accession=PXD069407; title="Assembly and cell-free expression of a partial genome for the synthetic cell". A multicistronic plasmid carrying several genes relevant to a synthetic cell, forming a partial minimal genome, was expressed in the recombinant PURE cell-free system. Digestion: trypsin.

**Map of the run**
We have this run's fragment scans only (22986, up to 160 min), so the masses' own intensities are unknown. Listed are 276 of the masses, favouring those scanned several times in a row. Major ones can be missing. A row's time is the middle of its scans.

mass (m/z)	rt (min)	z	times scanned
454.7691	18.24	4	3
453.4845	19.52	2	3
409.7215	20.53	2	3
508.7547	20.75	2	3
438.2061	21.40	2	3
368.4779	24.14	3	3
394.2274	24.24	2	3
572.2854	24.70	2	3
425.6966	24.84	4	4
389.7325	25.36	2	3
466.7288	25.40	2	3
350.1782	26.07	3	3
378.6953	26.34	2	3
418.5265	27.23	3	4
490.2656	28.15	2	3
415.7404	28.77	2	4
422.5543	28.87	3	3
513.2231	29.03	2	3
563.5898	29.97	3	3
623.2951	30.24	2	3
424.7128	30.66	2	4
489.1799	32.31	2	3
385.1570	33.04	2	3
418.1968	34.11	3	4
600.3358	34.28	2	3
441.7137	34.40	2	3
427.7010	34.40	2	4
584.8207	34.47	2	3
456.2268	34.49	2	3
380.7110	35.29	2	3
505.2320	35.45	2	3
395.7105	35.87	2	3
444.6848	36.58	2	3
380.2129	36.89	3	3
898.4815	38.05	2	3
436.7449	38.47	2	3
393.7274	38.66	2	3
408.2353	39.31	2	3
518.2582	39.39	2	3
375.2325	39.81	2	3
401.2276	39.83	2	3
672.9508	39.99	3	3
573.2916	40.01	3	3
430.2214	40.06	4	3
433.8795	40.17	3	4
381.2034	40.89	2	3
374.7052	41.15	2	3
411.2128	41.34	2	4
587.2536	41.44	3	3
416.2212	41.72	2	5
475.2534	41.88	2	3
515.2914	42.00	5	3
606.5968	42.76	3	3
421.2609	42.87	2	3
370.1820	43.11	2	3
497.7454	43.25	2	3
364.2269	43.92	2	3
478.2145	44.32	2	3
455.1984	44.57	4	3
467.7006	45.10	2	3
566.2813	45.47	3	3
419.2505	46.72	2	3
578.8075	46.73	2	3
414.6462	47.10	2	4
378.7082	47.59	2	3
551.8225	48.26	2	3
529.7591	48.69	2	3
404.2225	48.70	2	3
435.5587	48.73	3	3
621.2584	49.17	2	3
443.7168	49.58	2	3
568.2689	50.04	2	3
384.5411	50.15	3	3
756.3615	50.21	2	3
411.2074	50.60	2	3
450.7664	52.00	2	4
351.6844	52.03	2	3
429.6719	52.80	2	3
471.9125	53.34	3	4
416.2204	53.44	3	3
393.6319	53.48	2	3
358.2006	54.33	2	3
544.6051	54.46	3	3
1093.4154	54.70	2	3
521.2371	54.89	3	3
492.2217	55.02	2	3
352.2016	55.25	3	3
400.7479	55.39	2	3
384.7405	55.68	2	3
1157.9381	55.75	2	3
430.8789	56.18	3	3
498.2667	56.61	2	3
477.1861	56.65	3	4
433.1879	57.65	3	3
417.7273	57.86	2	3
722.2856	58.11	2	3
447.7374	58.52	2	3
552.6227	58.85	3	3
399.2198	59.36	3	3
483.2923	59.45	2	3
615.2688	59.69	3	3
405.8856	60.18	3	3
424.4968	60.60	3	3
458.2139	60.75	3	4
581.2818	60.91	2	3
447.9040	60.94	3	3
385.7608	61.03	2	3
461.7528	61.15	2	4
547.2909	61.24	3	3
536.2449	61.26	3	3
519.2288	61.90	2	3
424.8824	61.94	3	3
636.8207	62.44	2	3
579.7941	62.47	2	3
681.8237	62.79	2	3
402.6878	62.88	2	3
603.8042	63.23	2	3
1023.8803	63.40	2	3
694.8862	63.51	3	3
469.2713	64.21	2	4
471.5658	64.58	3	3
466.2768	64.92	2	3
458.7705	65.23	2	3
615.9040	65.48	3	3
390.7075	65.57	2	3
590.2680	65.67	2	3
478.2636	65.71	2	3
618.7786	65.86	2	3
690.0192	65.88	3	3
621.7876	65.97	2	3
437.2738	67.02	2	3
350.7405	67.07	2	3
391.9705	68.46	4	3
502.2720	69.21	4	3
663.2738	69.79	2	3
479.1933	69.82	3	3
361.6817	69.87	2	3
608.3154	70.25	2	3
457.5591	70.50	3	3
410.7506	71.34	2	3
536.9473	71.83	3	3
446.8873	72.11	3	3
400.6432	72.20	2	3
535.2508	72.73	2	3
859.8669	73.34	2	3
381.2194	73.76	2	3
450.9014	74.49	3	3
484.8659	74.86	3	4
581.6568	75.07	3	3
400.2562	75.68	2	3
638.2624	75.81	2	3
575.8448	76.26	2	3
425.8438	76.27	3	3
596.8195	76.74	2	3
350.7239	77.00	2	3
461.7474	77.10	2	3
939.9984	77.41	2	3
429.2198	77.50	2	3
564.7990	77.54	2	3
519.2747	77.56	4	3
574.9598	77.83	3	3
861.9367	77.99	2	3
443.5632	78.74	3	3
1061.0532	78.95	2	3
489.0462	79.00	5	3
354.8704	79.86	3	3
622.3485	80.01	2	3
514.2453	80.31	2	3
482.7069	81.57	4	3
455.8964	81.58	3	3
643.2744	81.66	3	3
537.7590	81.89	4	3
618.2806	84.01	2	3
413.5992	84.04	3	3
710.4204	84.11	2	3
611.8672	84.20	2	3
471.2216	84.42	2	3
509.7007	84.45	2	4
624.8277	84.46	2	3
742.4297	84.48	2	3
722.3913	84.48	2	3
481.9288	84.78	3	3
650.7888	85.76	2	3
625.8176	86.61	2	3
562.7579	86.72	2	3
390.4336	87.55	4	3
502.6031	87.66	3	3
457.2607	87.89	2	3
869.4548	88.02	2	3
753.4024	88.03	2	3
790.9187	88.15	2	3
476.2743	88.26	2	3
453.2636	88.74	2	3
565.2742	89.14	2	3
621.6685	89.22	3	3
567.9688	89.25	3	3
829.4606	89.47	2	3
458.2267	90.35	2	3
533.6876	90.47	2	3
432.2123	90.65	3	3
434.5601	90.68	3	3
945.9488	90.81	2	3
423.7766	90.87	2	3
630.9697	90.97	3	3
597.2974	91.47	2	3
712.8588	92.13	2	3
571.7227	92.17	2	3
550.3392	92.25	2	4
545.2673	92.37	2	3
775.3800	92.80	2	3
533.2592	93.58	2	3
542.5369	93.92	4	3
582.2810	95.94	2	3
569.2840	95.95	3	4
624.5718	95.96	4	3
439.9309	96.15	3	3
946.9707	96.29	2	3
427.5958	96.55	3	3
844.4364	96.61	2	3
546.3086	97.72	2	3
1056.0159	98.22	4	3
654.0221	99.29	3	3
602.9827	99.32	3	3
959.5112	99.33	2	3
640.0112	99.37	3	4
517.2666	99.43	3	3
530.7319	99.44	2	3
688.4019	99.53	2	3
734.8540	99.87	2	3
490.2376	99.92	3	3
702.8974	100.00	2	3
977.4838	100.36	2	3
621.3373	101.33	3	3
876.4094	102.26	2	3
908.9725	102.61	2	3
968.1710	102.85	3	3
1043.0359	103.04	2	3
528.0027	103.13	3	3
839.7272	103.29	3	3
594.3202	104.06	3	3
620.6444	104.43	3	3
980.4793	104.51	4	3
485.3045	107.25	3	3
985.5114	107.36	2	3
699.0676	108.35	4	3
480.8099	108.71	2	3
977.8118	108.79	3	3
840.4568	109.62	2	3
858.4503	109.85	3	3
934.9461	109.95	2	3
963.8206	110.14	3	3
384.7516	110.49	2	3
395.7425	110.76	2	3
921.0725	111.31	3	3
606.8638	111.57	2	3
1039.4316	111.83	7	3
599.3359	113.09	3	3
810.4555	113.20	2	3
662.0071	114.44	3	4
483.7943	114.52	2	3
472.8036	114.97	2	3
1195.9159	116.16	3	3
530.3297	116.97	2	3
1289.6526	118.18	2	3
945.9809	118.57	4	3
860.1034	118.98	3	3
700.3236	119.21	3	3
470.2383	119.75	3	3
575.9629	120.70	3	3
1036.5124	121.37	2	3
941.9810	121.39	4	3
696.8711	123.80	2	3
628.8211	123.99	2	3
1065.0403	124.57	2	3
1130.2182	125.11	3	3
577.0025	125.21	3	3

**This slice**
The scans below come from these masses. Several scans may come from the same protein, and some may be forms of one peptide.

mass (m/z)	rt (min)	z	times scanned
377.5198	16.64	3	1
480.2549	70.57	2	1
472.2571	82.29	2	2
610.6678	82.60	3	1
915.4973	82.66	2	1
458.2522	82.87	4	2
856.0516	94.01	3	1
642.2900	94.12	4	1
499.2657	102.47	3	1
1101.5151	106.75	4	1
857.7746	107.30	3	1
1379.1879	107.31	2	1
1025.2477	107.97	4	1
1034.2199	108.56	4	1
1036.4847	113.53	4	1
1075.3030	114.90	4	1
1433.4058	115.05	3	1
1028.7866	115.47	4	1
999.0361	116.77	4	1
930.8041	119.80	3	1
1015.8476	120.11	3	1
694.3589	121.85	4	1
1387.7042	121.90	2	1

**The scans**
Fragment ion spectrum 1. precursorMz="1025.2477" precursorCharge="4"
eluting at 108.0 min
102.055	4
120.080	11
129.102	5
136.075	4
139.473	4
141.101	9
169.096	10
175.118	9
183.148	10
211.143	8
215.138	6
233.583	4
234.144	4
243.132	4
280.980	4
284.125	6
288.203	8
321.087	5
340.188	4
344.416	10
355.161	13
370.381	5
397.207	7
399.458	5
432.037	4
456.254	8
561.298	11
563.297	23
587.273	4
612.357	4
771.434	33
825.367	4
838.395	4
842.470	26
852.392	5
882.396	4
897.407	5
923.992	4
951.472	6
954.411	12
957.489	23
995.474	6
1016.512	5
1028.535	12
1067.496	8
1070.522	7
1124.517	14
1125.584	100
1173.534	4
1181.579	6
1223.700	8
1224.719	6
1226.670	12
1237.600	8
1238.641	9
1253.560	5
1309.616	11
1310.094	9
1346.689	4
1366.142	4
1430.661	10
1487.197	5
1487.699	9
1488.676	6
Ion assignments: 175.118 (y1 +R), 288.203 (y2 +I), 561.298 (y5 +GTD), 771.434 (y7 +PI), 842.470 (y8 +A), 957.489 (y9 +D), 1028.535 (y10 +A), 1125.584 (y11 +P), 563.297 (y11^2+), 1181.579 (y23^2+), 456.254 (b4), 1070.522 (b10), 1173.534 (b11 +C), 587.273 (b11^2+), 897.407 (b17^2+), 1366.142 (b26^2+), 1430.661 (b27^2+ +E), 1487.197 (b28^2+ +L), 141.101 (internal-PA-CO), 169.096 (internal-PA), 183.148 (internal-LP-CO), 211.143 (internal-LP), 215.138 (internal-EL-CO), 243.132 (internal-EL), 284.125 (internal-GEP), 340.188 (internal-ELP), 355.161 (internal-PADA), 397.207 (internal-LPAD), 102.055 (imm. E), 120.080 (imm. F), 1487.699 (b28^2+ isotope)
Leading candidate: LRGEPSEGMLCSFSELGISDDHSGIIELPADAPIGTDIR
Confidence: very likely, 90%
Runners-up: none close
Source protein: Phenylalanine--tRNA ligase beta subunit (pheT, P07395, Escherichia coli)

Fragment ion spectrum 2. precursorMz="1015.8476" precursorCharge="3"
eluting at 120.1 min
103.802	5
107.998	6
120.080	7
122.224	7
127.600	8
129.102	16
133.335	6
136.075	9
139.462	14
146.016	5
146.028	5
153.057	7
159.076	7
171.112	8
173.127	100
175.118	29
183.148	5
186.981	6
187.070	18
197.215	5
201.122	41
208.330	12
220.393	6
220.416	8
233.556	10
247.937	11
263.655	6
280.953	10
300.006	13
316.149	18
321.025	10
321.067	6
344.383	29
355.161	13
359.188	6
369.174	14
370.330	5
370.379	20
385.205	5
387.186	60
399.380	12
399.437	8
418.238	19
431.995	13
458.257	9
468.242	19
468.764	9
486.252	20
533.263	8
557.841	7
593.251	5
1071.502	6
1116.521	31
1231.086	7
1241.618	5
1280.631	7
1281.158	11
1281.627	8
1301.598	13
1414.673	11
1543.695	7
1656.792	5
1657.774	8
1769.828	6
Ion assignments: 175.118 (y1 +R), 418.238 (y3 +KD), 533.263 (y4 +D), 1116.521 (y9), 1301.598 (y11 +GQ), 1414.673 (y12 +L), 1656.792 (y14 +LE), 1231.086 (y21^2+), 1280.631 (y22^2+ +V), 201.122 (b2 +SI), 316.149 (b3 +D), 387.186 (b4 +A), 486.252 (b5 +V), 369.174 (b4-H2O), 468.242 (b5-H2O), 173.127 (a2), 359.188 (a4), 458.257 (a5), 159.076 (internal-DA-CO), 171.112 (internal-AV), 187.070 (internal-DA), 385.205 (internal-DAVV), 120.080 (imm. F), 136.075 (imm. Y)
Leading candidate: SIDAVVDVTNYVLLELGQPMHAFDKDR
Confidence: very likely, 90%
Runners-up: none close
Source protein: Phenylalanine--tRNA ligase beta subunit (pheT, P07395, Escherichia coli)

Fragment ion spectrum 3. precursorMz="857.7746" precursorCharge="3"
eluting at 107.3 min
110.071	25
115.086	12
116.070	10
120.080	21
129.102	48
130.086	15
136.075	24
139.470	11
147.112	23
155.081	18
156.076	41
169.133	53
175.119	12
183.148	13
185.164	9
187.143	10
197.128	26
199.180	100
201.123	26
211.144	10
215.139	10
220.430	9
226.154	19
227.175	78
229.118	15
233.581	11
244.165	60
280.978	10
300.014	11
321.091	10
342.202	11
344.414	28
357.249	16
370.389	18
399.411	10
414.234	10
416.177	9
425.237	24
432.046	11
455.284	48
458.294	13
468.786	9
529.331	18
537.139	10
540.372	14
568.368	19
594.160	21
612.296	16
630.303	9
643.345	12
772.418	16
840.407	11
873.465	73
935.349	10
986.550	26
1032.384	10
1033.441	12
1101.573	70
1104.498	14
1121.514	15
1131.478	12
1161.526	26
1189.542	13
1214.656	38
Ion assignments: 147.112 (y1 +K), 244.165 (y2 +P), 357.249 (y3 +L), 458.294 (y4 +T), 529.331 (y5 +A), 772.418 (y7 +NE), 873.465 (y8 +T), 986.550 (y9 +I), 1101.573 (y10 +D), 1214.656 (y11 +I), 227.175 (b2 +LL), 455.284 (b4 +ID), 568.368 (b5 +I), 1104.498 (b10), 1161.526 (b11 +G), 129.102 (y1-H2O), 130.086 (y1-NH3), 226.154 (y2-H2O), 199.180 (a2), 540.372 (a5), 155.081 (internal-GP), 169.133 (internal-PV-CO), 183.148 (internal-LP-CO), 187.143 (internal-IT-CO), 197.128 (internal-PV), 201.123 (internal-ID-CO), 211.144 (internal-LP), 215.139 (internal-IT), 229.118 (internal-ID), 342.202 (internal-LID), 416.177 (internal-TNEA), 425.237 (internal-PVID)
Leading candidate: LLIDIC[+119.0041]GGEAGPVIDITNEATLPK
Confidence: likely, 80%
Runners-up: another sequence or form (long shot, 20%)
Source protein: Phenylalanine--tRNA ligase beta subunit (pheT, P07395, Escherichia coli), if the peptide is right

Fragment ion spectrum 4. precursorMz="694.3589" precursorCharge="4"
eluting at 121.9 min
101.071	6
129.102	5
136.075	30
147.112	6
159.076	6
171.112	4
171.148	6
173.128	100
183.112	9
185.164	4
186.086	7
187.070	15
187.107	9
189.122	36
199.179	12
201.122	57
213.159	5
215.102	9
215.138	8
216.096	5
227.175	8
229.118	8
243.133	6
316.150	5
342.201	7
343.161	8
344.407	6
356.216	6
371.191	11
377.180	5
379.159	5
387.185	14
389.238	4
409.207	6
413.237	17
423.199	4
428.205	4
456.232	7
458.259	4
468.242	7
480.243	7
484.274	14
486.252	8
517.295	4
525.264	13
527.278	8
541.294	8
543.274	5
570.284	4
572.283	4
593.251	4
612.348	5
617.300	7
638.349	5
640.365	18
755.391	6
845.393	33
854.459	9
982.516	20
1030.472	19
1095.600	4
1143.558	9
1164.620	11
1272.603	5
Against scan 2, the neutral mass is about 271.11 Da lighter. Shared peaks include that scan's b2, b3, b4 and b5. Shifted by that mass: scan 2's y9 to 845.393 (y7 here), y11 to 1030.472 (y9 here), y12 to 1143.558 (y10 here).
Ion assignments: 147.112 (y1 +K), 409.207 (y3 +FD), 480.243 (y4 +A), 617.300 (y5 +H), 845.393 (y7 +PM), 423.199 (y7^2+), 1030.472 (y9 +GQ), 1143.558 (y10 +L), 572.283 (y10^2+), 1272.603 (y11 +E), 201.122 (b2 +SI), 316.150 (b3 +D), 387.185 (b4 +A), 486.252 (b5 +V), 129.102 (y1-H2O), 183.112 (b2-H2O), 468.242 (b5-H2O), 173.128 (a2), 458.259 (a5), 159.076 (internal-DA-CO), 171.112 (internal-AV), 185.164 (internal-VL-CO), 186.086 (internal-GQ), 187.070 (internal-DA), 187.107 (internal-VD-CO), 199.179 (internal-LL-CO), 213.159 (internal-VL), 215.102 (internal-VD), 215.138 (internal-LE-CO), 216.096 (internal-TN), 227.175 (internal-LL), 229.118 (internal-ID), 243.133 (internal-LE), 356.216 (internal-LLE), 377.180 (internal-NYV), 379.159 (internal-TNY), 413.237 (internal-VVDV), 101.071 (imm. Q), 136.075 (imm. Y)
Leading candidate: SIDAVVDVTNYVLLELGQPMHAFDK
Confidence: near certain, 99%
Runners-up: none close
Source protein: Phenylalanine--tRNA ligase beta subunit (pheT, P07395, Escherichia coli)

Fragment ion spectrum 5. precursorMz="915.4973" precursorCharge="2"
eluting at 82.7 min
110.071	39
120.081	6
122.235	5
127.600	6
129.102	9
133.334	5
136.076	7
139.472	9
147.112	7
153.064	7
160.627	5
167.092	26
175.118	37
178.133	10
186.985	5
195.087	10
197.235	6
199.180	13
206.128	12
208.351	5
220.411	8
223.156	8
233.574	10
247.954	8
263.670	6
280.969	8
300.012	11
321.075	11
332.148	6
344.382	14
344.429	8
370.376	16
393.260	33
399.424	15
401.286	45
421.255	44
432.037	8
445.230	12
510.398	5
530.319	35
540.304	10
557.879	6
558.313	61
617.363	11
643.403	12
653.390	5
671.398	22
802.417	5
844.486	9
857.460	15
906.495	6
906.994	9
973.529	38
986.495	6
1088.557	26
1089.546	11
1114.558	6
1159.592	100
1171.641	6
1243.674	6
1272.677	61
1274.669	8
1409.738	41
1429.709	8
Ion assignments: 175.118 (y1 +R), 401.286 (y3 +IL), 617.363 (y5 +TD), 844.486 (y7 +QV), 973.529 (y8 +E), 1088.557 (y9 +D), 1159.592 (y10 +A), 1272.677 (y11 +I), 1409.738 (y12 +H), 802.417 (y14^2+ +GH), 421.255 (b4), 558.313 (b5 +H), 671.398 (b6 +I), 857.460 (b8 +AD), 986.495 (b9 +E), 1114.558 (b10 +Q), 1429.709 (b13 +VTD), 540.304 (b5-H2O), 653.390 (b6-H2O), 199.180 (a2), 393.260 (a4), 530.319 (a5), 643.403 (a6), 906.495 (parent-H2O^2+), 167.092 (internal-GH-CO), 195.087 (internal-GH), 332.148 (internal-GHH), 445.230 (internal-IGHH), 110.071 (imm. H), 906.994 (parent-H2O^2+ isotope)
Leading candidate: LIGHHIADEQVTDILR
Confidence: near certain, 99%
Runners-up: none close
Source protein: Phenylalanine--tRNA ligase beta subunit (pheT, P07395, Escherichia coli)

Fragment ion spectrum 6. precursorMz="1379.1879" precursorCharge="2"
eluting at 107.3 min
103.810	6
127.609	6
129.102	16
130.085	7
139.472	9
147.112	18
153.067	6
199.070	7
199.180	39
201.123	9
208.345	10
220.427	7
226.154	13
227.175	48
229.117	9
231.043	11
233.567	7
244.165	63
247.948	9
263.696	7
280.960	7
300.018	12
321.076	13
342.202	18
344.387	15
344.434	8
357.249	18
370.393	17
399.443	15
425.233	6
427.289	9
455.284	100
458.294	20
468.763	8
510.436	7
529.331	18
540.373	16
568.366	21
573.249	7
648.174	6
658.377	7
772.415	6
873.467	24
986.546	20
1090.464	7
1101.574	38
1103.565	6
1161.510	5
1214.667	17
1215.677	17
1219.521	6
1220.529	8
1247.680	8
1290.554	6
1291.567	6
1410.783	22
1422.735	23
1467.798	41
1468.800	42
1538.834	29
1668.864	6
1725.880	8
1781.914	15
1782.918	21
Ion assignments: 147.112 (y1 +K), 244.165 (y2 +P), 357.249 (y3 +L), 458.294 (y4 +T), 529.331 (y5 +A), 658.377 (y6 +E), 772.415 (y7 +N), 873.467 (y8 +T), 986.546 (y9 +I), 1101.574 (y10 +D), 1214.667 (y11 +I), 1410.783 (y13 +PV), 1467.798 (y14 +G), 1538.834 (y15 +A), 1781.914 (y18 +GGE), 227.175 (b2 +LL), 455.284 (b4 +ID), 568.366 (b5 +I), 1219.521 (b9), 1290.554 (b10 +A), 129.102 (y1-H2O), 130.085 (y1-NH3), 226.154 (y2-H2O), 199.180 (a2), 427.289 (a4), 540.373 (a5), 201.123 (internal-ID-CO), 229.117 (internal-ID), 342.202 (internal-LID), 1215.677 (y11 isotope), 1291.567 (b10 isotope), 1468.800 (y14 isotope), 1782.918 (y18 isotope)
Leading candidate: LLIDIC[+305.0682]GGEAGPVIDITNEATLPK
Confidence: very likely, 90%
Runners-up: none close
Source protein: Phenylalanine--tRNA ligase beta subunit (pheT, P07395, Escherichia coli)

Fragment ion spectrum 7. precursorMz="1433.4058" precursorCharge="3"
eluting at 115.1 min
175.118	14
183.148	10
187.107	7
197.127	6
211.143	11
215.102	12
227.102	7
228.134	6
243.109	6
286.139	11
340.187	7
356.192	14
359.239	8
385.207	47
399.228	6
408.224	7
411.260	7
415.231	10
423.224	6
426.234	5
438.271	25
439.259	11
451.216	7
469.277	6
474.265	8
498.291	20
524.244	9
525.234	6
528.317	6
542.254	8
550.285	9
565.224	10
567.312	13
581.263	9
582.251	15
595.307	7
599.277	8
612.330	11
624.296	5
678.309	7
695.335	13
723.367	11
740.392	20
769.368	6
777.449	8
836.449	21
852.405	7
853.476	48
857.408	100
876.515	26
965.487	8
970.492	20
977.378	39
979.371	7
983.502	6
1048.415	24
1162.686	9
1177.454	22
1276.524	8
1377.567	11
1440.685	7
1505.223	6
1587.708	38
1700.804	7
Ion assignments: 175.118 (y1 +R), 977.378 (y6), 1048.415 (y7 +A), 1177.454 (y8 +E), 1276.524 (y9 +V), 1377.567 (y10 +T), 1587.708 (y12 +PI), 1700.804 (y13 +L), 215.102 (b2 +DV), 286.139 (b3 +A), 385.207 (b4 +V), 498.291 (b5 +L), 612.330 (b6 +N), 740.392 (b7 +Q), 853.476 (b8 +L), 1162.686 (b11 +PLV), 595.307 (b6-NH3), 723.367 (b7-NH3), 836.449 (b8-NH3), 187.107 (a2), 183.148 (internal-LP-CO), 197.127 (internal-VP), 211.143 (internal-LP), 227.102 (internal-PE), 228.134 (internal-LN), 243.109 (internal-NQ), 340.187 (internal-PEI), 356.192 (internal-LNQ), 411.260 (internal-PITV), 426.234 (internal-PVGAT), 438.271 (internal-PLVQ), 469.277 (internal-LNQL)
Leading candidate: DVAVLNQLPLVQPEIVPVGATIDDTLPITVEAPEAC[+305.0682]PR
Confidence: long shot, 35%
Runners-up: another sequence or form (likely, 65%)
Source protein: Phenylalanine--tRNA ligase beta subunit (pheT, P07395, Escherichia coli), if the peptide is right

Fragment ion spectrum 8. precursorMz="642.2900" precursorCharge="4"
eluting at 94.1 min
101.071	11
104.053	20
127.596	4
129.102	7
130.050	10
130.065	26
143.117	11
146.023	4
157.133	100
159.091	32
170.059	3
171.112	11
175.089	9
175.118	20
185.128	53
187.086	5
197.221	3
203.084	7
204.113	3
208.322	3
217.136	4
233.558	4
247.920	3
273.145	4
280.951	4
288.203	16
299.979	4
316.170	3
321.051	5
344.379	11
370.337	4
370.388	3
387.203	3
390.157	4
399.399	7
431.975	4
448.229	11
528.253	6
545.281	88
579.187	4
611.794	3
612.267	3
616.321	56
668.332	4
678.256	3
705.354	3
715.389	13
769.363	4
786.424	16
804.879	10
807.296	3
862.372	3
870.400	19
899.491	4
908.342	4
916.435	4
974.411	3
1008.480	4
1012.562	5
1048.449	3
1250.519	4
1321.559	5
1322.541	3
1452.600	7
Ion assignments: 175.118 (y1 +R), 448.229 (y3 +SW), 545.281 (y4 +P), 273.145 (y4^2+), 616.321 (y5 +A), 715.389 (y6 +V), 786.424 (y7 +A), 171.112 (b2 +LG), 579.187 (b3 +C[+305.0682]), 807.296 (b5 +EV), 908.342 (b6 +T), 528.253 (y4-NH3), 143.117 (a2), 101.071 (imm. Q), 159.091 (imm. W)
Leading candidate: LGC[+305.0682]EVTEGKDEWQAVAPSWR
Confidence: very likely, 90%
Runners-up: none close
Source protein: Phenylalanine--tRNA ligase beta subunit (pheT, P07395, Escherichia coli)

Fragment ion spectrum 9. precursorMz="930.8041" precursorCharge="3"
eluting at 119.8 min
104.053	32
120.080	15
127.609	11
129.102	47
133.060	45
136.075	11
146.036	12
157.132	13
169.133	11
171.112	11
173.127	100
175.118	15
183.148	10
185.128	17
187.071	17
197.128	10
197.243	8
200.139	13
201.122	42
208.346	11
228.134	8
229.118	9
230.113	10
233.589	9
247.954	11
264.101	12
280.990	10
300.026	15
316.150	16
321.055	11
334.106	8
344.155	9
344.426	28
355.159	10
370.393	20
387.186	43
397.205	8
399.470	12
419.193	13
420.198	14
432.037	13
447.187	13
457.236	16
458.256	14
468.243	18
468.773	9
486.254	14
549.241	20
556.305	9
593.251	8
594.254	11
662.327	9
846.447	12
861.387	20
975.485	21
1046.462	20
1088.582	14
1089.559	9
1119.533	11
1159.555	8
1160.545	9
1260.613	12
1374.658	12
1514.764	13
Relative to scan 4, the neutral mass is about 15.98 Da heavier. Recurring here: scan 4's b2, b3, b4 and b5. Shifted by that mass: that scan's y7 to 861.387, y9 to 1046.462, y10 to 1159.555.
Ion assignments: 861.387 (y7), 1046.462 (y9 +GQ), 1159.555 (y10 +L), 1514.764 (y13 +LLE), 201.122 (b2 +SI), 316.150 (b3 +D), 387.186 (b4 +A), 486.254 (b5 +V), 129.102 (y1-H2O), 468.243 (b5-H2O), 1160.545 (b11-NH3), 173.127 (a2), 458.256 (a5), 104.053 (imm. M), 120.080 (imm. F), 136.075 (imm. Y)
Leading candidate: SIDAVVDVTNYVLLELGQPM[+15.9949]HAFDK
Confidence: very likely, 90%
Runners-up: none close
Source protein: Phenylalanine--tRNA ligase beta subunit (pheT, P07395, Escherichia coli)

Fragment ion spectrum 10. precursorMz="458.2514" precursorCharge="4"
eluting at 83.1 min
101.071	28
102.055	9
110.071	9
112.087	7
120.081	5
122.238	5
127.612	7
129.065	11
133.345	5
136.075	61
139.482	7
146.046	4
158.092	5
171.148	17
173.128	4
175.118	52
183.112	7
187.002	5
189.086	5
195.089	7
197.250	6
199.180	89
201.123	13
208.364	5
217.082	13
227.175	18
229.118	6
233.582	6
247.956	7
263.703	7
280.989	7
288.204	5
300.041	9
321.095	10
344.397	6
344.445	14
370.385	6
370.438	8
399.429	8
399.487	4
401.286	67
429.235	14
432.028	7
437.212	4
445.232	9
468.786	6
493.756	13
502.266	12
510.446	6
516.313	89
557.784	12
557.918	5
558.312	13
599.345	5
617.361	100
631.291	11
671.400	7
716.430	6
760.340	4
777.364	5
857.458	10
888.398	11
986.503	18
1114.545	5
The same neutral mass as scan 5, in a different charge state and at about the same time. The peaks in common include that scan's b5, b6, b8, b9, y1, y3 and y5.
Ion assignments: 175.118 (y1 +R), 288.204 (y2 +L), 401.286 (y3 +I), 516.313 (y4 +D), 617.361 (y5 +T), 716.430 (y6 +V), 227.175 (b2 +LI), 558.312 (b5 +GHH), 671.400 (b6 +I), 857.458 (b8 +AD), 429.235 (b8^2+), 986.503 (b9 +E), 493.756 (b9^2+), 557.784 (b10^2+ +Q), 158.092 (y1-NH3), 599.345 (y5-H2O), 199.180 (a2), 173.128 (internal-VT-CO), 183.112 (internal-VT-H2O), 189.086 (internal-TD-CO), 195.089 (internal-GH), 201.123 (internal-VT), 217.082 (internal-TD), 229.118 (internal-DI), 437.212 (internal-HIAD), 445.232 (internal-IGHH), 101.071 (imm. Q), 102.055 (imm. E), 110.071 (imm. H), 112.087 (imm. R-NH3)
Leading candidate: LIGHHIADEQVTDILR
Confidence: near certain, 99%
Runners-up: none close
Source protein: Phenylalanine--tRNA ligase beta subunit (pheT, P07395, Escherichia coli)

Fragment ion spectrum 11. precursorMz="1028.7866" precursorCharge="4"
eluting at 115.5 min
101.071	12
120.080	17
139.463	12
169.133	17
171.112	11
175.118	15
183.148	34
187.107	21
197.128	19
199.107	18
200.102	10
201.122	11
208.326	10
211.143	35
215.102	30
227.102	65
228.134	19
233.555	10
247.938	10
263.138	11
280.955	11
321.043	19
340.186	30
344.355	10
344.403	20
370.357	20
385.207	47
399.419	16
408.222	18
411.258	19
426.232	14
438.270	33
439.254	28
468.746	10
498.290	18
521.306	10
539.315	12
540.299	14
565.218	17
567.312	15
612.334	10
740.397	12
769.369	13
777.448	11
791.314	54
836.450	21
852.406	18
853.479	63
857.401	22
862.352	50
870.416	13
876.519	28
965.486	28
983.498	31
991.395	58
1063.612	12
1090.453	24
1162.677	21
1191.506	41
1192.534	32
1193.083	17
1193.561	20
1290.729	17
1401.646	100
Ion assignments: 175.118 (y1 +R), 565.218 (y4 +AC[+119.0041]P), 791.314 (y6 +PE), 862.352 (y7 +A), 991.395 (y8 +E), 1090.453 (y9 +V), 1191.506 (y10 +T), 1401.646 (y12 +PI), 215.102 (b2 +DV), 385.207 (b4 +AV), 498.290 (b5 +L), 612.334 (b6 +N), 740.397 (b7 +Q), 853.479 (b8 +L), 1063.612 (b10 +PL), 1162.677 (b11 +V), 1290.729 (b12 +Q), 857.401 (y15-NH3^2+), 836.450 (b8-NH3), 187.107 (a2), 169.133 (internal-VP-CO), 171.112 (internal-VA), 183.148 (internal-LP-CO), 197.128 (internal-VP), 199.107 (internal-PE-CO), 201.122 (internal-TV), 211.143 (internal-LP), 227.102 (internal-PE), 228.134 (internal-LN), 340.186 (internal-PEI), 411.258 (internal-PITV), 426.232 (internal-PVGAT), 438.270 (internal-PLVQ), 439.254 (internal-PEIV), 539.315 (internal-PVGATI), 540.299 (internal-PITVE), 101.071 (imm. Q)
Leading candidate: DVAVLNQLPLVQPEIVPVGATIDDTLPITVEAPEAC[+119.0041]PR
Confidence: toss-up, 40%
Runners-up: another sequence or form (toss-up, 60%)
Source protein: Phenylalanine--tRNA ligase beta subunit (pheT, P07395, Escherichia coli), if the peptide is right

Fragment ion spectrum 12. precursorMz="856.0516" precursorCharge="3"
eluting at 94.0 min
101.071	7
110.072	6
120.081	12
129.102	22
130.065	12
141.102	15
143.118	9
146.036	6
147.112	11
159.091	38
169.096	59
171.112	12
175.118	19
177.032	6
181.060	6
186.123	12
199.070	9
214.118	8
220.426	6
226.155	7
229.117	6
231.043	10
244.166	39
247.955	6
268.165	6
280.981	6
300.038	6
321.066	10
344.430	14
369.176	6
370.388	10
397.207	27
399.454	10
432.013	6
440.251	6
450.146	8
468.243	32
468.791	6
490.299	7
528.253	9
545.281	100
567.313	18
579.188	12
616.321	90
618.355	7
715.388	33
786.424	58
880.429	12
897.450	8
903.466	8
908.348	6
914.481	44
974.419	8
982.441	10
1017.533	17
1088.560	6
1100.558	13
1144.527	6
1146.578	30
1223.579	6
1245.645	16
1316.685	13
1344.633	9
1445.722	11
The same neutral mass as scan 8, at another charge and at about the same time. The peaks in common include scan 8's b2, b3, b6, y1, y4, y5, y6 and y7.
Ion assignments: 175.118 (y1 +R), 545.281 (y4 +PSW), 616.321 (y5 +A), 715.388 (y6 +V), 786.424 (y7 +A), 914.481 (y8 +Q), 1100.558 (y9 +W), 1344.633 (y11 +DE), 880.429 (y15^2+), 171.112 (b2 +LG), 579.188 (b3 +C[+305.0682]), 908.348 (b6 +EVT), 528.253 (y4-NH3), 897.450 (y8-NH3), 143.118 (a2), 141.102 (internal-AP-CO), 169.096 (internal-AP), 186.123 (internal-GK), 229.117 (internal-EV), 268.165 (internal-VAP), 101.071 (imm. Q), 159.091 (imm. W)
Leading candidate: LGC[+305.0682]EVTEGKDEWQAVAPSWR
Confidence: very likely, 90%
Runners-up: none close
Source protein: Phenylalanine--tRNA ligase beta subunit (pheT, P07395, Escherichia coli)

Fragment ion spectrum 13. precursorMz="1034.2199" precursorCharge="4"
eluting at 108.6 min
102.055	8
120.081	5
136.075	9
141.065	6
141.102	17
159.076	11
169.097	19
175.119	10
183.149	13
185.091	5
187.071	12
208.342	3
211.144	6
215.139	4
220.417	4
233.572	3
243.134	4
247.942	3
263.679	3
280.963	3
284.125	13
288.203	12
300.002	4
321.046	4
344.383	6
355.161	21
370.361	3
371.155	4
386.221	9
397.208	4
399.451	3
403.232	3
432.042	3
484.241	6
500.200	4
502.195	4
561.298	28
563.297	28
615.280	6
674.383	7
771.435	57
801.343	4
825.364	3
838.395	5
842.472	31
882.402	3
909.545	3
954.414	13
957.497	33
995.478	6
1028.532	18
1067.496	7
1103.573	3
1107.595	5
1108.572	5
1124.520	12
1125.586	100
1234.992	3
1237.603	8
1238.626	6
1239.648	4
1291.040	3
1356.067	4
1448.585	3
Ion assignments: 175.119 (y1 +R), 288.203 (y2 +I), 403.232 (y3 +D), 561.298 (y5 +GT), 674.383 (y6 +I), 771.435 (y7 +P), 386.221 (y7^2+), 842.472 (y8 +A), 957.497 (y9 +D), 1028.532 (y10 +A), 1125.586 (y11 +P), 563.297 (y11^2+), 187.071 (b2 +GE), 284.125 (b3 +P), 371.155 (b4 +S), 500.200 (b5 +E), 801.343 (b8 +GML), 1108.572 (y11-NH3), 159.076 (a2), 141.102 (internal-PA-CO), 169.097 (internal-PA), 183.149 (internal-LP-CO), 185.091 (internal-PS), 211.144 (internal-LP), 215.139 (internal-EL-CO), 243.134 (internal-EL), 355.161 (internal-PADA), 397.208 (internal-LPAD), 484.241 (internal-PIGTD), 502.195 (internal-PSEGM), 615.280 (internal-PSEGML), 102.055 (imm. E), 120.081 (imm. F)
Leading candidate: GEPSEGMLC[+305.0682]SFSELGISDDHSGIIELPADAPIGTDIR
Confidence: long shot, 30%
Runners-up: another sequence or form (likely, 70%)
Source protein: Phenylalanine--tRNA ligase beta subunit (pheT, P07395, Escherichia coli), if the peptide is right

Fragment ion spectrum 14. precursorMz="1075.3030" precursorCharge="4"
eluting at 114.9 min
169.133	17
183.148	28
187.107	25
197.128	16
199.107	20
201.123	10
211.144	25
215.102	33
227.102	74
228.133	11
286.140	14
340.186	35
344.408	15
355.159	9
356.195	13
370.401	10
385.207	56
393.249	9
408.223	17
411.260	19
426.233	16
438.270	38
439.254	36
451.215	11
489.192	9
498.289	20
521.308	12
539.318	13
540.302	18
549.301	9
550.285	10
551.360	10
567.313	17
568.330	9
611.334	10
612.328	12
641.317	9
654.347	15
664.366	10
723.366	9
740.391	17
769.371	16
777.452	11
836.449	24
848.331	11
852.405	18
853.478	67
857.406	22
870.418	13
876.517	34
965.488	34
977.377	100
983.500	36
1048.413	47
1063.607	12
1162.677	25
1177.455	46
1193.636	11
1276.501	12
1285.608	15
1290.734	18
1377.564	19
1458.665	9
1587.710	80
Ion assignments: 977.377 (y6), 489.192 (y6^2+), 1048.413 (y7 +A), 1177.455 (y8 +E), 1377.564 (y10 +TV), 1587.710 (y12 +PI), 1285.608 (y22^2+), 215.102 (b2 +DV), 286.140 (b3 +A), 385.207 (b4 +V), 498.289 (b5 +L), 612.328 (b6 +N), 740.391 (b7 +Q), 853.478 (b8 +L), 1063.607 (b10 +PL), 1162.677 (b11 +V), 1290.734 (b12 +Q), 723.366 (b7-NH3), 836.449 (b8-NH3), 187.107 (a2), 169.133 (internal-VP-CO), 183.148 (internal-LP-CO), 197.128 (internal-VP), 199.107 (internal-PE-CO), 201.123 (internal-TV), 211.144 (internal-LP), 227.102 (internal-PE), 228.133 (internal-LN), 340.186 (internal-PEI), 355.159 (internal-QPE), 411.260 (internal-PITV), 426.233 (internal-PVGAT), 438.270 (internal-PLVQ), 439.254 (internal-PEIV), 539.318 (internal-PVGATI), 540.302 (internal-PITVE), 611.334 (internal-PITVEA), 664.366 (internal-PLVQPE)
Leading candidate: DVAVLNQLPLVQPEIVPVGATIDDTLPITVEAPEAC[+305.0682]PR
Confidence: long shot, 35%
Runners-up: another sequence or form (likely, 65%)
Source protein: Phenylalanine--tRNA ligase beta subunit (pheT, P07395, Escherichia coli), if the peptide is right

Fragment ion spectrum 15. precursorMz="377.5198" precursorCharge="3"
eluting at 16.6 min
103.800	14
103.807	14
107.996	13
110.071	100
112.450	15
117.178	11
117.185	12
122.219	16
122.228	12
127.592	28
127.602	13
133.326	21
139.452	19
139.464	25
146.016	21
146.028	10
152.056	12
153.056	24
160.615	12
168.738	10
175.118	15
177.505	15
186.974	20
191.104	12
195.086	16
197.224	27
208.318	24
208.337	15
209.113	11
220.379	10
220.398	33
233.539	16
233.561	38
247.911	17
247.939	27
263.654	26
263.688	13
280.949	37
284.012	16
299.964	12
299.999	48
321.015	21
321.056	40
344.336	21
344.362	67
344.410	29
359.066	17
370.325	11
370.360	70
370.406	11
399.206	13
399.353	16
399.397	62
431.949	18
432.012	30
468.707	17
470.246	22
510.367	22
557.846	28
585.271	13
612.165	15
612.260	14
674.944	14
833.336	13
Ion assignments: 175.118 (y1 +R), 399.206 (y3 +SH), 470.246 (y4 +A), 585.271 (y5 +D), 195.086 (b2 +HG), 191.104 (y3-H2O^2+), 110.071 (imm. H)
Leading candidate: HGLHTDASHR
Confidence: very likely, 90%
Runners-up: none close
Source protein: Phenylalanine--tRNA ligase beta subunit (pheT, P07395, Escherichia coli)

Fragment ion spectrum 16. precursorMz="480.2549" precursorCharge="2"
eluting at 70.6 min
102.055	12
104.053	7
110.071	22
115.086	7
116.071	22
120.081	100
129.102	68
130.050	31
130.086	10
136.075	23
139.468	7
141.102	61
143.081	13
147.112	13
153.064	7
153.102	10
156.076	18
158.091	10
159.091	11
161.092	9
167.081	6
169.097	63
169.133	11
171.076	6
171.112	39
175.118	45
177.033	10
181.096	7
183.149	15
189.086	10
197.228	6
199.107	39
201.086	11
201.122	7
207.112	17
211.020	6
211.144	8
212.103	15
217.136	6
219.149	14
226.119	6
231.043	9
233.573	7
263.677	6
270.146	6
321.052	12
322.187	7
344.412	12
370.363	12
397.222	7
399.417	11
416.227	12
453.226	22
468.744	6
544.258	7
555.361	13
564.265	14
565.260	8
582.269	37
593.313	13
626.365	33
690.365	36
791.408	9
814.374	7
Ion assignments: 147.112 (y1 +K), 593.313 (y4 +LWM[+15.9949]), 690.365 (y5 +P), 791.408 (y6 +T), 169.097 (b2 +AP), 270.146 (b3 +T), 129.102 (y1-H2O), 130.086 (y1-NH3), 416.227 (y3-CH4SO), 626.365 (y5-CH4SO), 141.102 (a2), 397.222 (internal-PLW), 544.258 (internal-PLWM[+15.9949]), 104.053 (imm. M), 159.091 (imm. W)
Leading candidate: APTPLWM[+15.9949]K
Confidence: near certain, 99%
Runners-up: none close
Source protein: Phenylalanine--tRNA ligase beta subunit (pheT, P07395, Escherichia coli)

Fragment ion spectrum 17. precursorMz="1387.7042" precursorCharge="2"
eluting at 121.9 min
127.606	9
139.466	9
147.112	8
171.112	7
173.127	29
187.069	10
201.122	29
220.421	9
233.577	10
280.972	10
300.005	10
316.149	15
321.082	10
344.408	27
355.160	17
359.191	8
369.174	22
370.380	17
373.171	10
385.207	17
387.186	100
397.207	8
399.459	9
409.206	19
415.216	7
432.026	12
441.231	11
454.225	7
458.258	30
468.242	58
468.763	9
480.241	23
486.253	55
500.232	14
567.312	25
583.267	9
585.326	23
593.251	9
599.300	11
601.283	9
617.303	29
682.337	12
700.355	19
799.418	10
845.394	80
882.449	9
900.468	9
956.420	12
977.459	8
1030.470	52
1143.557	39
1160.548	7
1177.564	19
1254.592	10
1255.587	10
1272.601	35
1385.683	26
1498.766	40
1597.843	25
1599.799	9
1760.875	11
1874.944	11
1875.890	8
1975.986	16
The same neutral mass as scan 4, at another charge and at about the same time. Recurring here: that scan's y1, y3, y4, y5, y7, y9, y10 and y11.
Ion assignments: 147.112 (y1 +K), 409.206 (y3 +FD), 480.241 (y4 +A), 617.303 (y5 +H), 845.394 (y7 +PM), 1030.470 (y9 +GQ), 1143.557 (y10 +L), 1272.601 (y11 +E), 1385.683 (y12 +L), 1498.766 (y13 +L), 1597.843 (y14 +V), 1760.875 (y15 +Y), 1874.944 (y16 +N), 1975.986 (y17 +T), 201.122 (b2 +SI), 316.149 (b3 +D), 387.186 (b4 +A), 486.253 (b5 +V), 585.326 (b6 +V), 700.355 (b7 +D), 799.418 (b8 +V), 900.468 (b9 +T), 1177.564 (b11 +NY), 599.300 (y5-H2O), 956.420 (y8-NH3), 1254.592 (y11-H2O), 1255.587 (y11-NH3), 369.174 (b4-H2O), 468.242 (b5-H2O), 567.312 (b6-H2O), 682.337 (b7-H2O), 882.449 (b9-H2O), 1160.548 (b11-NH3), 173.127 (a2), 359.191 (a4), 458.258 (a5), 171.112 (internal-AV), 187.069 (internal-DA), 385.207 (internal-DAVV), 415.216 (internal-VDVT)
Leading candidate: SIDAVVDVTNYVLLELGQPMHAFDK
Confidence: near certain, 99%
Runners-up: none close
Source protein: Phenylalanine--tRNA ligase beta subunit (pheT, P07395, Escherichia coli)

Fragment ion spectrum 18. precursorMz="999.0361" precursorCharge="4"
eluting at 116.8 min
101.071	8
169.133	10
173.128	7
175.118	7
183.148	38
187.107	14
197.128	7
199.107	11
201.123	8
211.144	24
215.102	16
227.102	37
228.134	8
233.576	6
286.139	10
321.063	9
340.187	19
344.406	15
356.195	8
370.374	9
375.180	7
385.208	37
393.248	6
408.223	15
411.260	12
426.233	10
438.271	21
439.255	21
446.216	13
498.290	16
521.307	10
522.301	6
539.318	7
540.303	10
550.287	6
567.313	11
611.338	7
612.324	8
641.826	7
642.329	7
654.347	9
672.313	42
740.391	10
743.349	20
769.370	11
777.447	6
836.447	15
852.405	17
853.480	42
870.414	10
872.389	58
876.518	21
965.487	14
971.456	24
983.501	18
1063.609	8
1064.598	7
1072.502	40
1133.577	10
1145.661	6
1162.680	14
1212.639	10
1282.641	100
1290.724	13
Ion assignments: 175.118 (y1 +R), 375.180 (y3 +CP), 446.216 (y4 +A), 672.313 (y6 +PE), 743.349 (y7 +A), 872.389 (y8 +E), 971.456 (y9 +V), 1072.502 (y10 +T), 1282.641 (y12 +PI), 641.826 (y12^2+), 215.102 (b2 +DV), 286.139 (b3 +A), 385.208 (b4 +V), 498.290 (b5 +L), 740.391 (b7 +NQ), 853.480 (b8 +L), 1063.609 (b10 +PL), 1162.680 (b11 +V), 1290.724 (b12 +Q), 836.447 (b8-NH3), 1145.661 (b11-NH3), 187.107 (a2), 169.133 (internal-VP-CO), 173.128 (internal-TV-CO), 183.148 (internal-LP-CO), 197.128 (internal-VP), 199.107 (internal-PE-CO), 201.123 (internal-TV), 211.144 (internal-LP), 227.102 (internal-PE), 228.134 (internal-LN), 340.187 (internal-PEI), 411.260 (internal-PITV), 426.233 (internal-PVGAT), 438.271 (internal-PLVQ), 439.255 (internal-PEIV), 539.318 (internal-PVGATI), 540.303 (internal-PITVE), 611.338 (internal-PITVEA), 101.071 (imm. Q), 642.329 (y12^2+ isotope)
Leading candidate: DVAVLNQLPLVQPEIVPVGATIDDTLPITVEAPEACPR
Confidence: near certain, 99%
Runners-up: none close
Source protein: Phenylalanine--tRNA ligase beta subunit (pheT, P07395, Escherichia coli)

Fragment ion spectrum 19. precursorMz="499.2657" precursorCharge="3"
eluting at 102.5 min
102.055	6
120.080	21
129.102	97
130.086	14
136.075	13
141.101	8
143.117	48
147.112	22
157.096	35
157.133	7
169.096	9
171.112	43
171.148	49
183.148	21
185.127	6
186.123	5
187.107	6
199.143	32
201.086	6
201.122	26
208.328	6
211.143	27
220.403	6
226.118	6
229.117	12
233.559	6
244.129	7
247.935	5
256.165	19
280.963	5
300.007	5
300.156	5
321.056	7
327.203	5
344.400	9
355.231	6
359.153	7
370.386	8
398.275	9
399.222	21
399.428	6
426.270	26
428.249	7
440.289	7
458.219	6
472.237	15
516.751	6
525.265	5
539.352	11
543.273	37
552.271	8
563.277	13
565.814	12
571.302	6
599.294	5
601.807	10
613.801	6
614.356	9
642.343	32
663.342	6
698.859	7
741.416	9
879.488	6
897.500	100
Ion assignments: 147.112 (y1 +K), 613.801 (y12^2+), 663.342 (y13^2+ +V), 698.859 (y14^2+ +A), 171.112 (b2 +VA), 129.102 (y1-H2O), 130.086 (y1-NH3), 143.117 (a2), 120.080 (imm. F)
Leading candidate: VAVATIGAVLPGDFK and a calcium ion in place of two protons (+37.947 Da), position not fixed by the fragments
Confidence: long shot, 35%
Runners-up: another sequence or form (likely, 65%)
Source protein: Phenylalanine--tRNA ligase beta subunit (pheT, P07395, Escherichia coli), if the peptide is right

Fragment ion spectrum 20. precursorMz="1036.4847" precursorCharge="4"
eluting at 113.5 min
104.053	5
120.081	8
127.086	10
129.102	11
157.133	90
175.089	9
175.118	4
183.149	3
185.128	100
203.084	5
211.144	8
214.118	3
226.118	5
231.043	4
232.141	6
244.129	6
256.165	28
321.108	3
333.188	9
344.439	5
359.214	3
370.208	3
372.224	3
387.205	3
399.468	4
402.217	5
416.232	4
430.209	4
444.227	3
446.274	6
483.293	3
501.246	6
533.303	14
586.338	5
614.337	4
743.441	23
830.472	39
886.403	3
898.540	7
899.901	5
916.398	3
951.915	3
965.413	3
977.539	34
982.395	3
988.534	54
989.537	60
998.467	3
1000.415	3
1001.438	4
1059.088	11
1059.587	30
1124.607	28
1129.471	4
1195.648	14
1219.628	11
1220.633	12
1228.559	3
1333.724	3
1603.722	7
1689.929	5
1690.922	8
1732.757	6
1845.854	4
Ion assignments: 175.118 (y1 +R), 232.141 (y2 +G), 333.188 (y3 +T), 446.274 (y4 +I), 533.303 (y5 +S), 743.441 (y7 +PL), 372.224 (y7^2+), 830.472 (y8 +S), 977.539 (y9 +F), 1124.607 (y10 +F), 1195.648 (y11 +A), 1603.722 (y12 +C[+305.0682]), 1732.757 (y13 +E), 1845.854 (y14 +L), 185.128 (b2 +AL), 256.165 (b3 +A), 387.205 (b4 +M), 444.227 (b5 +G), 501.246 (b6 +G), 614.337 (b7 +I), 157.133 (a2), 416.232 (a5), 586.338 (a7), 175.089 (internal-AM-CO), 183.149 (internal-PL-CO), 203.084 (internal-AM), 211.144 (internal-PL), 214.118 (internal-VN), 226.118 (internal-SGV-H2O), 244.129 (internal-SGV), 104.053 (imm. M), 120.081 (imm. F)
Leading candidate: ALAMGGIFGGEHSGVNDETQNVLLEC[+305.0682]AFFSPLSITGR
Confidence: very likely, 90%
Runners-up: none close
Source protein: Phenylalanine--tRNA ligase beta subunit (pheT, P07395, Escherichia coli)

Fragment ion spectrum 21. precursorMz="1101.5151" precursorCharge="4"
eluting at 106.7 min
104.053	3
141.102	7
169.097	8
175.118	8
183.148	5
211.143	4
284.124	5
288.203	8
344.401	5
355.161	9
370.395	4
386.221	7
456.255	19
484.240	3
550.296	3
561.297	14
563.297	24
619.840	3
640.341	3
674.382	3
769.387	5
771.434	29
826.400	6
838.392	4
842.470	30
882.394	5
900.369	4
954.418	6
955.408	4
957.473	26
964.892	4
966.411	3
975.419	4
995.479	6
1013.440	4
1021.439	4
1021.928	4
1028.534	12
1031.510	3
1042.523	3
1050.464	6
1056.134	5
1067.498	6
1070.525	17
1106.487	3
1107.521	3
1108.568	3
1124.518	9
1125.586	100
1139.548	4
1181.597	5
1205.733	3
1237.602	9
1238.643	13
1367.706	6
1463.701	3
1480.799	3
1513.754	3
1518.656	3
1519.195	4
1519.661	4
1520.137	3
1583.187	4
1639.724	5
Compared with scan 1, the neutral mass is about 305.07 Da heavier. Shared peaks include that scan's y2, y5, y7, y8, y10, y11, y11^2+ and y23^2+. Shifted by that mass, divided by the ion's charge: that scan's b26^2+ to 1518.656, b27^2+ to 1583.187, b28^2+ to 1639.724.
Ion assignments: 175.118 (y1 +R), 288.203 (y2 +I), 561.297 (y5 +GTD), 674.382 (y6 +I), 771.434 (y7 +P), 386.221 (y7^2+), 842.470 (y8 +A), 1028.534 (y10 +AD), 1125.586 (y11 +P), 563.297 (y11^2+), 619.840 (y12^2+ +L), 1367.706 (y13 +E), 1480.799 (y14 +I), 1181.597 (y23^2+), 456.255 (b4), 640.341 (b6 +PS), 769.387 (b7 +E), 826.400 (b8 +G), 1070.525 (b10 +ML), 900.369 (b14^2+), 964.892 (b15^2+ +E), 1021.439 (b16^2+ +L), 1106.487 (b18^2+ +GI), 1518.656 (b26^2+), 1583.187 (b27^2+ +E), 1639.724 (b28^2+ +L), 1108.568 (y11-NH3), 141.102 (internal-PA-CO), 169.097 (internal-PA), 183.148 (internal-LP-CO), 211.143 (internal-LP), 284.124 (internal-GEP), 355.161 (internal-PADA), 484.240 (internal-PIGTD), 104.053 (imm. M)
Leading candidate: LRGEPSEGMLC[+305.0682]SFSELGISDDHSGIIELPADAPIGTDIR
Confidence: very likely, 85%
Runners-up: another sequence or form (long shot, 15%)
Source protein: Phenylalanine--tRNA ligase beta subunit (pheT, P07395, Escherichia coli)

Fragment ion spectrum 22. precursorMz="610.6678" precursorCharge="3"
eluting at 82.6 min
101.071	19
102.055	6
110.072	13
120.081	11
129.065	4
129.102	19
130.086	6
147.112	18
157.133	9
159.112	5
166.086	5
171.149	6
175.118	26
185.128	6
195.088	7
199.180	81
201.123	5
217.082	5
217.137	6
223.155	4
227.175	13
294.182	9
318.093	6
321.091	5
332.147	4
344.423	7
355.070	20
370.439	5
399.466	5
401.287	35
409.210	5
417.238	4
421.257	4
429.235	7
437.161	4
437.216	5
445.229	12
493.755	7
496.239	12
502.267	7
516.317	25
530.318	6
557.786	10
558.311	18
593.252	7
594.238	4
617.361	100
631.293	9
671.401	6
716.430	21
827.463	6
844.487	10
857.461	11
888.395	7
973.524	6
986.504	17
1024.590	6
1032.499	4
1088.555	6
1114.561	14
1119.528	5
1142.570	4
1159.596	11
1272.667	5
The same neutral mass as scan 5, at another charge and at about the same time. Recurring here: scan 5's y1, y3, y5, y7, y8, y9, y10 and y11.
Ion assignments: 175.118 (y1 +R), 401.287 (y3 +IL), 516.317 (y4 +D), 617.361 (y5 +T), 716.430 (y6 +V), 844.487 (y7 +Q), 973.524 (y8 +E), 1088.555 (y9 +D), 1159.596 (y10 +A), 1272.667 (y11 +I), 227.175 (b2 +LI), 421.257 (b4 +GH), 558.311 (b5 +H), 671.401 (b6 +I), 857.461 (b8 +AD), 429.235 (b8^2+), 986.504 (b9 +E), 493.755 (b9^2+), 1114.561 (b10 +Q), 557.786 (b10^2+), 827.463 (y7-NH3), 1142.570 (y10-NH3), 199.180 (a2), 530.318 (a5), 157.133 (internal-IA-CO), 185.128 (internal-IA), 195.088 (internal-GH), 201.123 (internal-VT), 217.082 (internal-TD), 332.147 (internal-GHH), 437.216 (internal-HIAD), 445.229 (internal-IGHH), 101.071 (imm. Q), 102.055 (imm. E), 110.072 (imm. H)
Leading candidate: LIGHHIADEQVTDILR
Confidence: near certain, 99%
Runners-up: none close
Source protein: Phenylalanine--tRNA ligase beta subunit (pheT, P07395, Escherichia coli)

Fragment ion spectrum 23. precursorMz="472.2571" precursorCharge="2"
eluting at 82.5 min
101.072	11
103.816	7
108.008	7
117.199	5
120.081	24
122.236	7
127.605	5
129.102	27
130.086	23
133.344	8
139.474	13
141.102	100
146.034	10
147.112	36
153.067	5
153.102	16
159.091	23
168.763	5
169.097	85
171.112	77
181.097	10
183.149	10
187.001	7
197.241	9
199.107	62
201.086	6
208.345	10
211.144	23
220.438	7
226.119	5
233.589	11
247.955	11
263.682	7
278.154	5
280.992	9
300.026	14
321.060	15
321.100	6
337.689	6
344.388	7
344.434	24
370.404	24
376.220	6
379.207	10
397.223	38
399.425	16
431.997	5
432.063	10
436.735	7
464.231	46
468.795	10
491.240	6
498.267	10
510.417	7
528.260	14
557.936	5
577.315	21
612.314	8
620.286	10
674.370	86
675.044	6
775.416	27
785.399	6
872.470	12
Compared with scan 16, this peptide measures about 16.00 Da lighter. The peaks in common include scan 16's b2 and y1. Moved by the same mass: that scan's y4 to 577.315, y5 to 674.370, y6 to 775.416.
Ion assignments: 147.112 (y1 +K), 278.154 (y2 +M), 464.231 (y3 +W), 577.315 (y4 +L), 674.370 (y5 +P), 337.689 (y5^2+), 775.416 (y6 +T), 872.470 (y7 +P), 436.735 (y7^2+), 169.097 (b2 +AP), 129.102 (y1-H2O), 130.086 (y1-NH3), 379.207 (y6-H2O^2+), 141.102 (a2), 171.112 (internal-PT-CO), 181.097 (internal-PT-H2O), 183.149 (internal-PL-CO), 199.107 (internal-PT), 211.144 (internal-PL), 397.223 (internal-PLW), 498.267 (internal-TPLW), 528.260 (internal-PLWM), 159.091 (imm. W)
Leading candidate: APTPLWMK
Confidence: near certain, 99%
Runners-up: none close
Source protein: Phenylalanine--tRNA ligase beta subunit (pheT, P07395, Escherichia coli)

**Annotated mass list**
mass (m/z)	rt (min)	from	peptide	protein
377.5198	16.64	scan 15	HGLHTDASHR	pheT
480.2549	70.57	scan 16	APTPLWM[+15.9949]K	pheT
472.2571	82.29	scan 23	APTPLWMK	pheT
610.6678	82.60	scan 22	LIGHHIADEQVTDILR	pheT
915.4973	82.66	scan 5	LIGHHIADEQVTDILR	pheT
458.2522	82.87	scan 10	LIGHHIADEQVTDILR	pheT
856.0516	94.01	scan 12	LGC[+305.0682]EVTEGKDEWQAVAPSWR	pheT
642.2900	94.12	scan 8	LGC[+305.0682]EVTEGKDEWQAVAPSWR	pheT
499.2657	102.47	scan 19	VAVATIGAVLPGDFK + a calcium ion in place of two protons (+37.947 Da) (site open) (only a guess)	pheT, if the peptide is right
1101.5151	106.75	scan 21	LRGEPSEGMLC[+305.0682]SFSELGISDDHSGIIELPADAPIGTDIR	pheT
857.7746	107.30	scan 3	LLIDIC[+119.0041]GGEAGPVIDITNEATLPK (uncertain)	pheT, if the peptide is right
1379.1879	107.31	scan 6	LLIDIC[+305.0682]GGEAGPVIDITNEATLPK	pheT
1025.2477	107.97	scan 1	LRGEPSEGMLCSFSELGISDDHSGIIELPADAPIGTDIR	pheT
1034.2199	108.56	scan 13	GEPSEGMLC[+305.0682]SFSELGISDDHSGIIELPADAPIGTDIR (only a guess)	pheT, if the peptide is right
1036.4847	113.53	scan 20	ALAMGGIFGGEHSGVNDETQNVLLEC[+305.0682]AFFSPLSITGR	pheT
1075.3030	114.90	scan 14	DVAVLNQLPLVQPEIVPVGATIDDTLPITVEAPEAC[+305.0682]PR (only a guess)	pheT, if the peptide is right
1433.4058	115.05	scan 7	DVAVLNQLPLVQPEIVPVGATIDDTLPITVEAPEAC[+305.0682]PR (only a guess)	pheT, if the peptide is right
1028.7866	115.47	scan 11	DVAVLNQLPLVQPEIVPVGATIDDTLPITVEAPEAC[+119.0041]PR (only a guess)	pheT, if the peptide is right
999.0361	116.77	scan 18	DVAVLNQLPLVQPEIVPVGATIDDTLPITVEAPEACPR	pheT
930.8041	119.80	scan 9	SIDAVVDVTNYVLLELGQPM[+15.9949]HAFDK	pheT
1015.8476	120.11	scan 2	SIDAVVDVTNYVLLELGQPMHAFDKDR	pheT
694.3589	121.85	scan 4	SIDAVVDVTNYVLLELGQPMHAFDK	pheT
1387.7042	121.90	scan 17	SIDAVVDVTNYVLLELGQPMHAFDK	pheT

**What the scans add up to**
- Scans 1, 2, 4, 5, 6, 8, 9, 10, 12, 15, 16, 17, 18, 20, 21, 22 and 23: 10 peptides of Phenylalanine--tRNA ligase beta subunit (pheT, P07395, Escherichia coli). These scans cover residues 110-148, 178-215, 228-235, 245-271, 310-346, 350-359, 379-402, 416-431 and 433-452 of its 795 residues. Scans 3, 7, 11, 13, 14 and 19 may belong here too.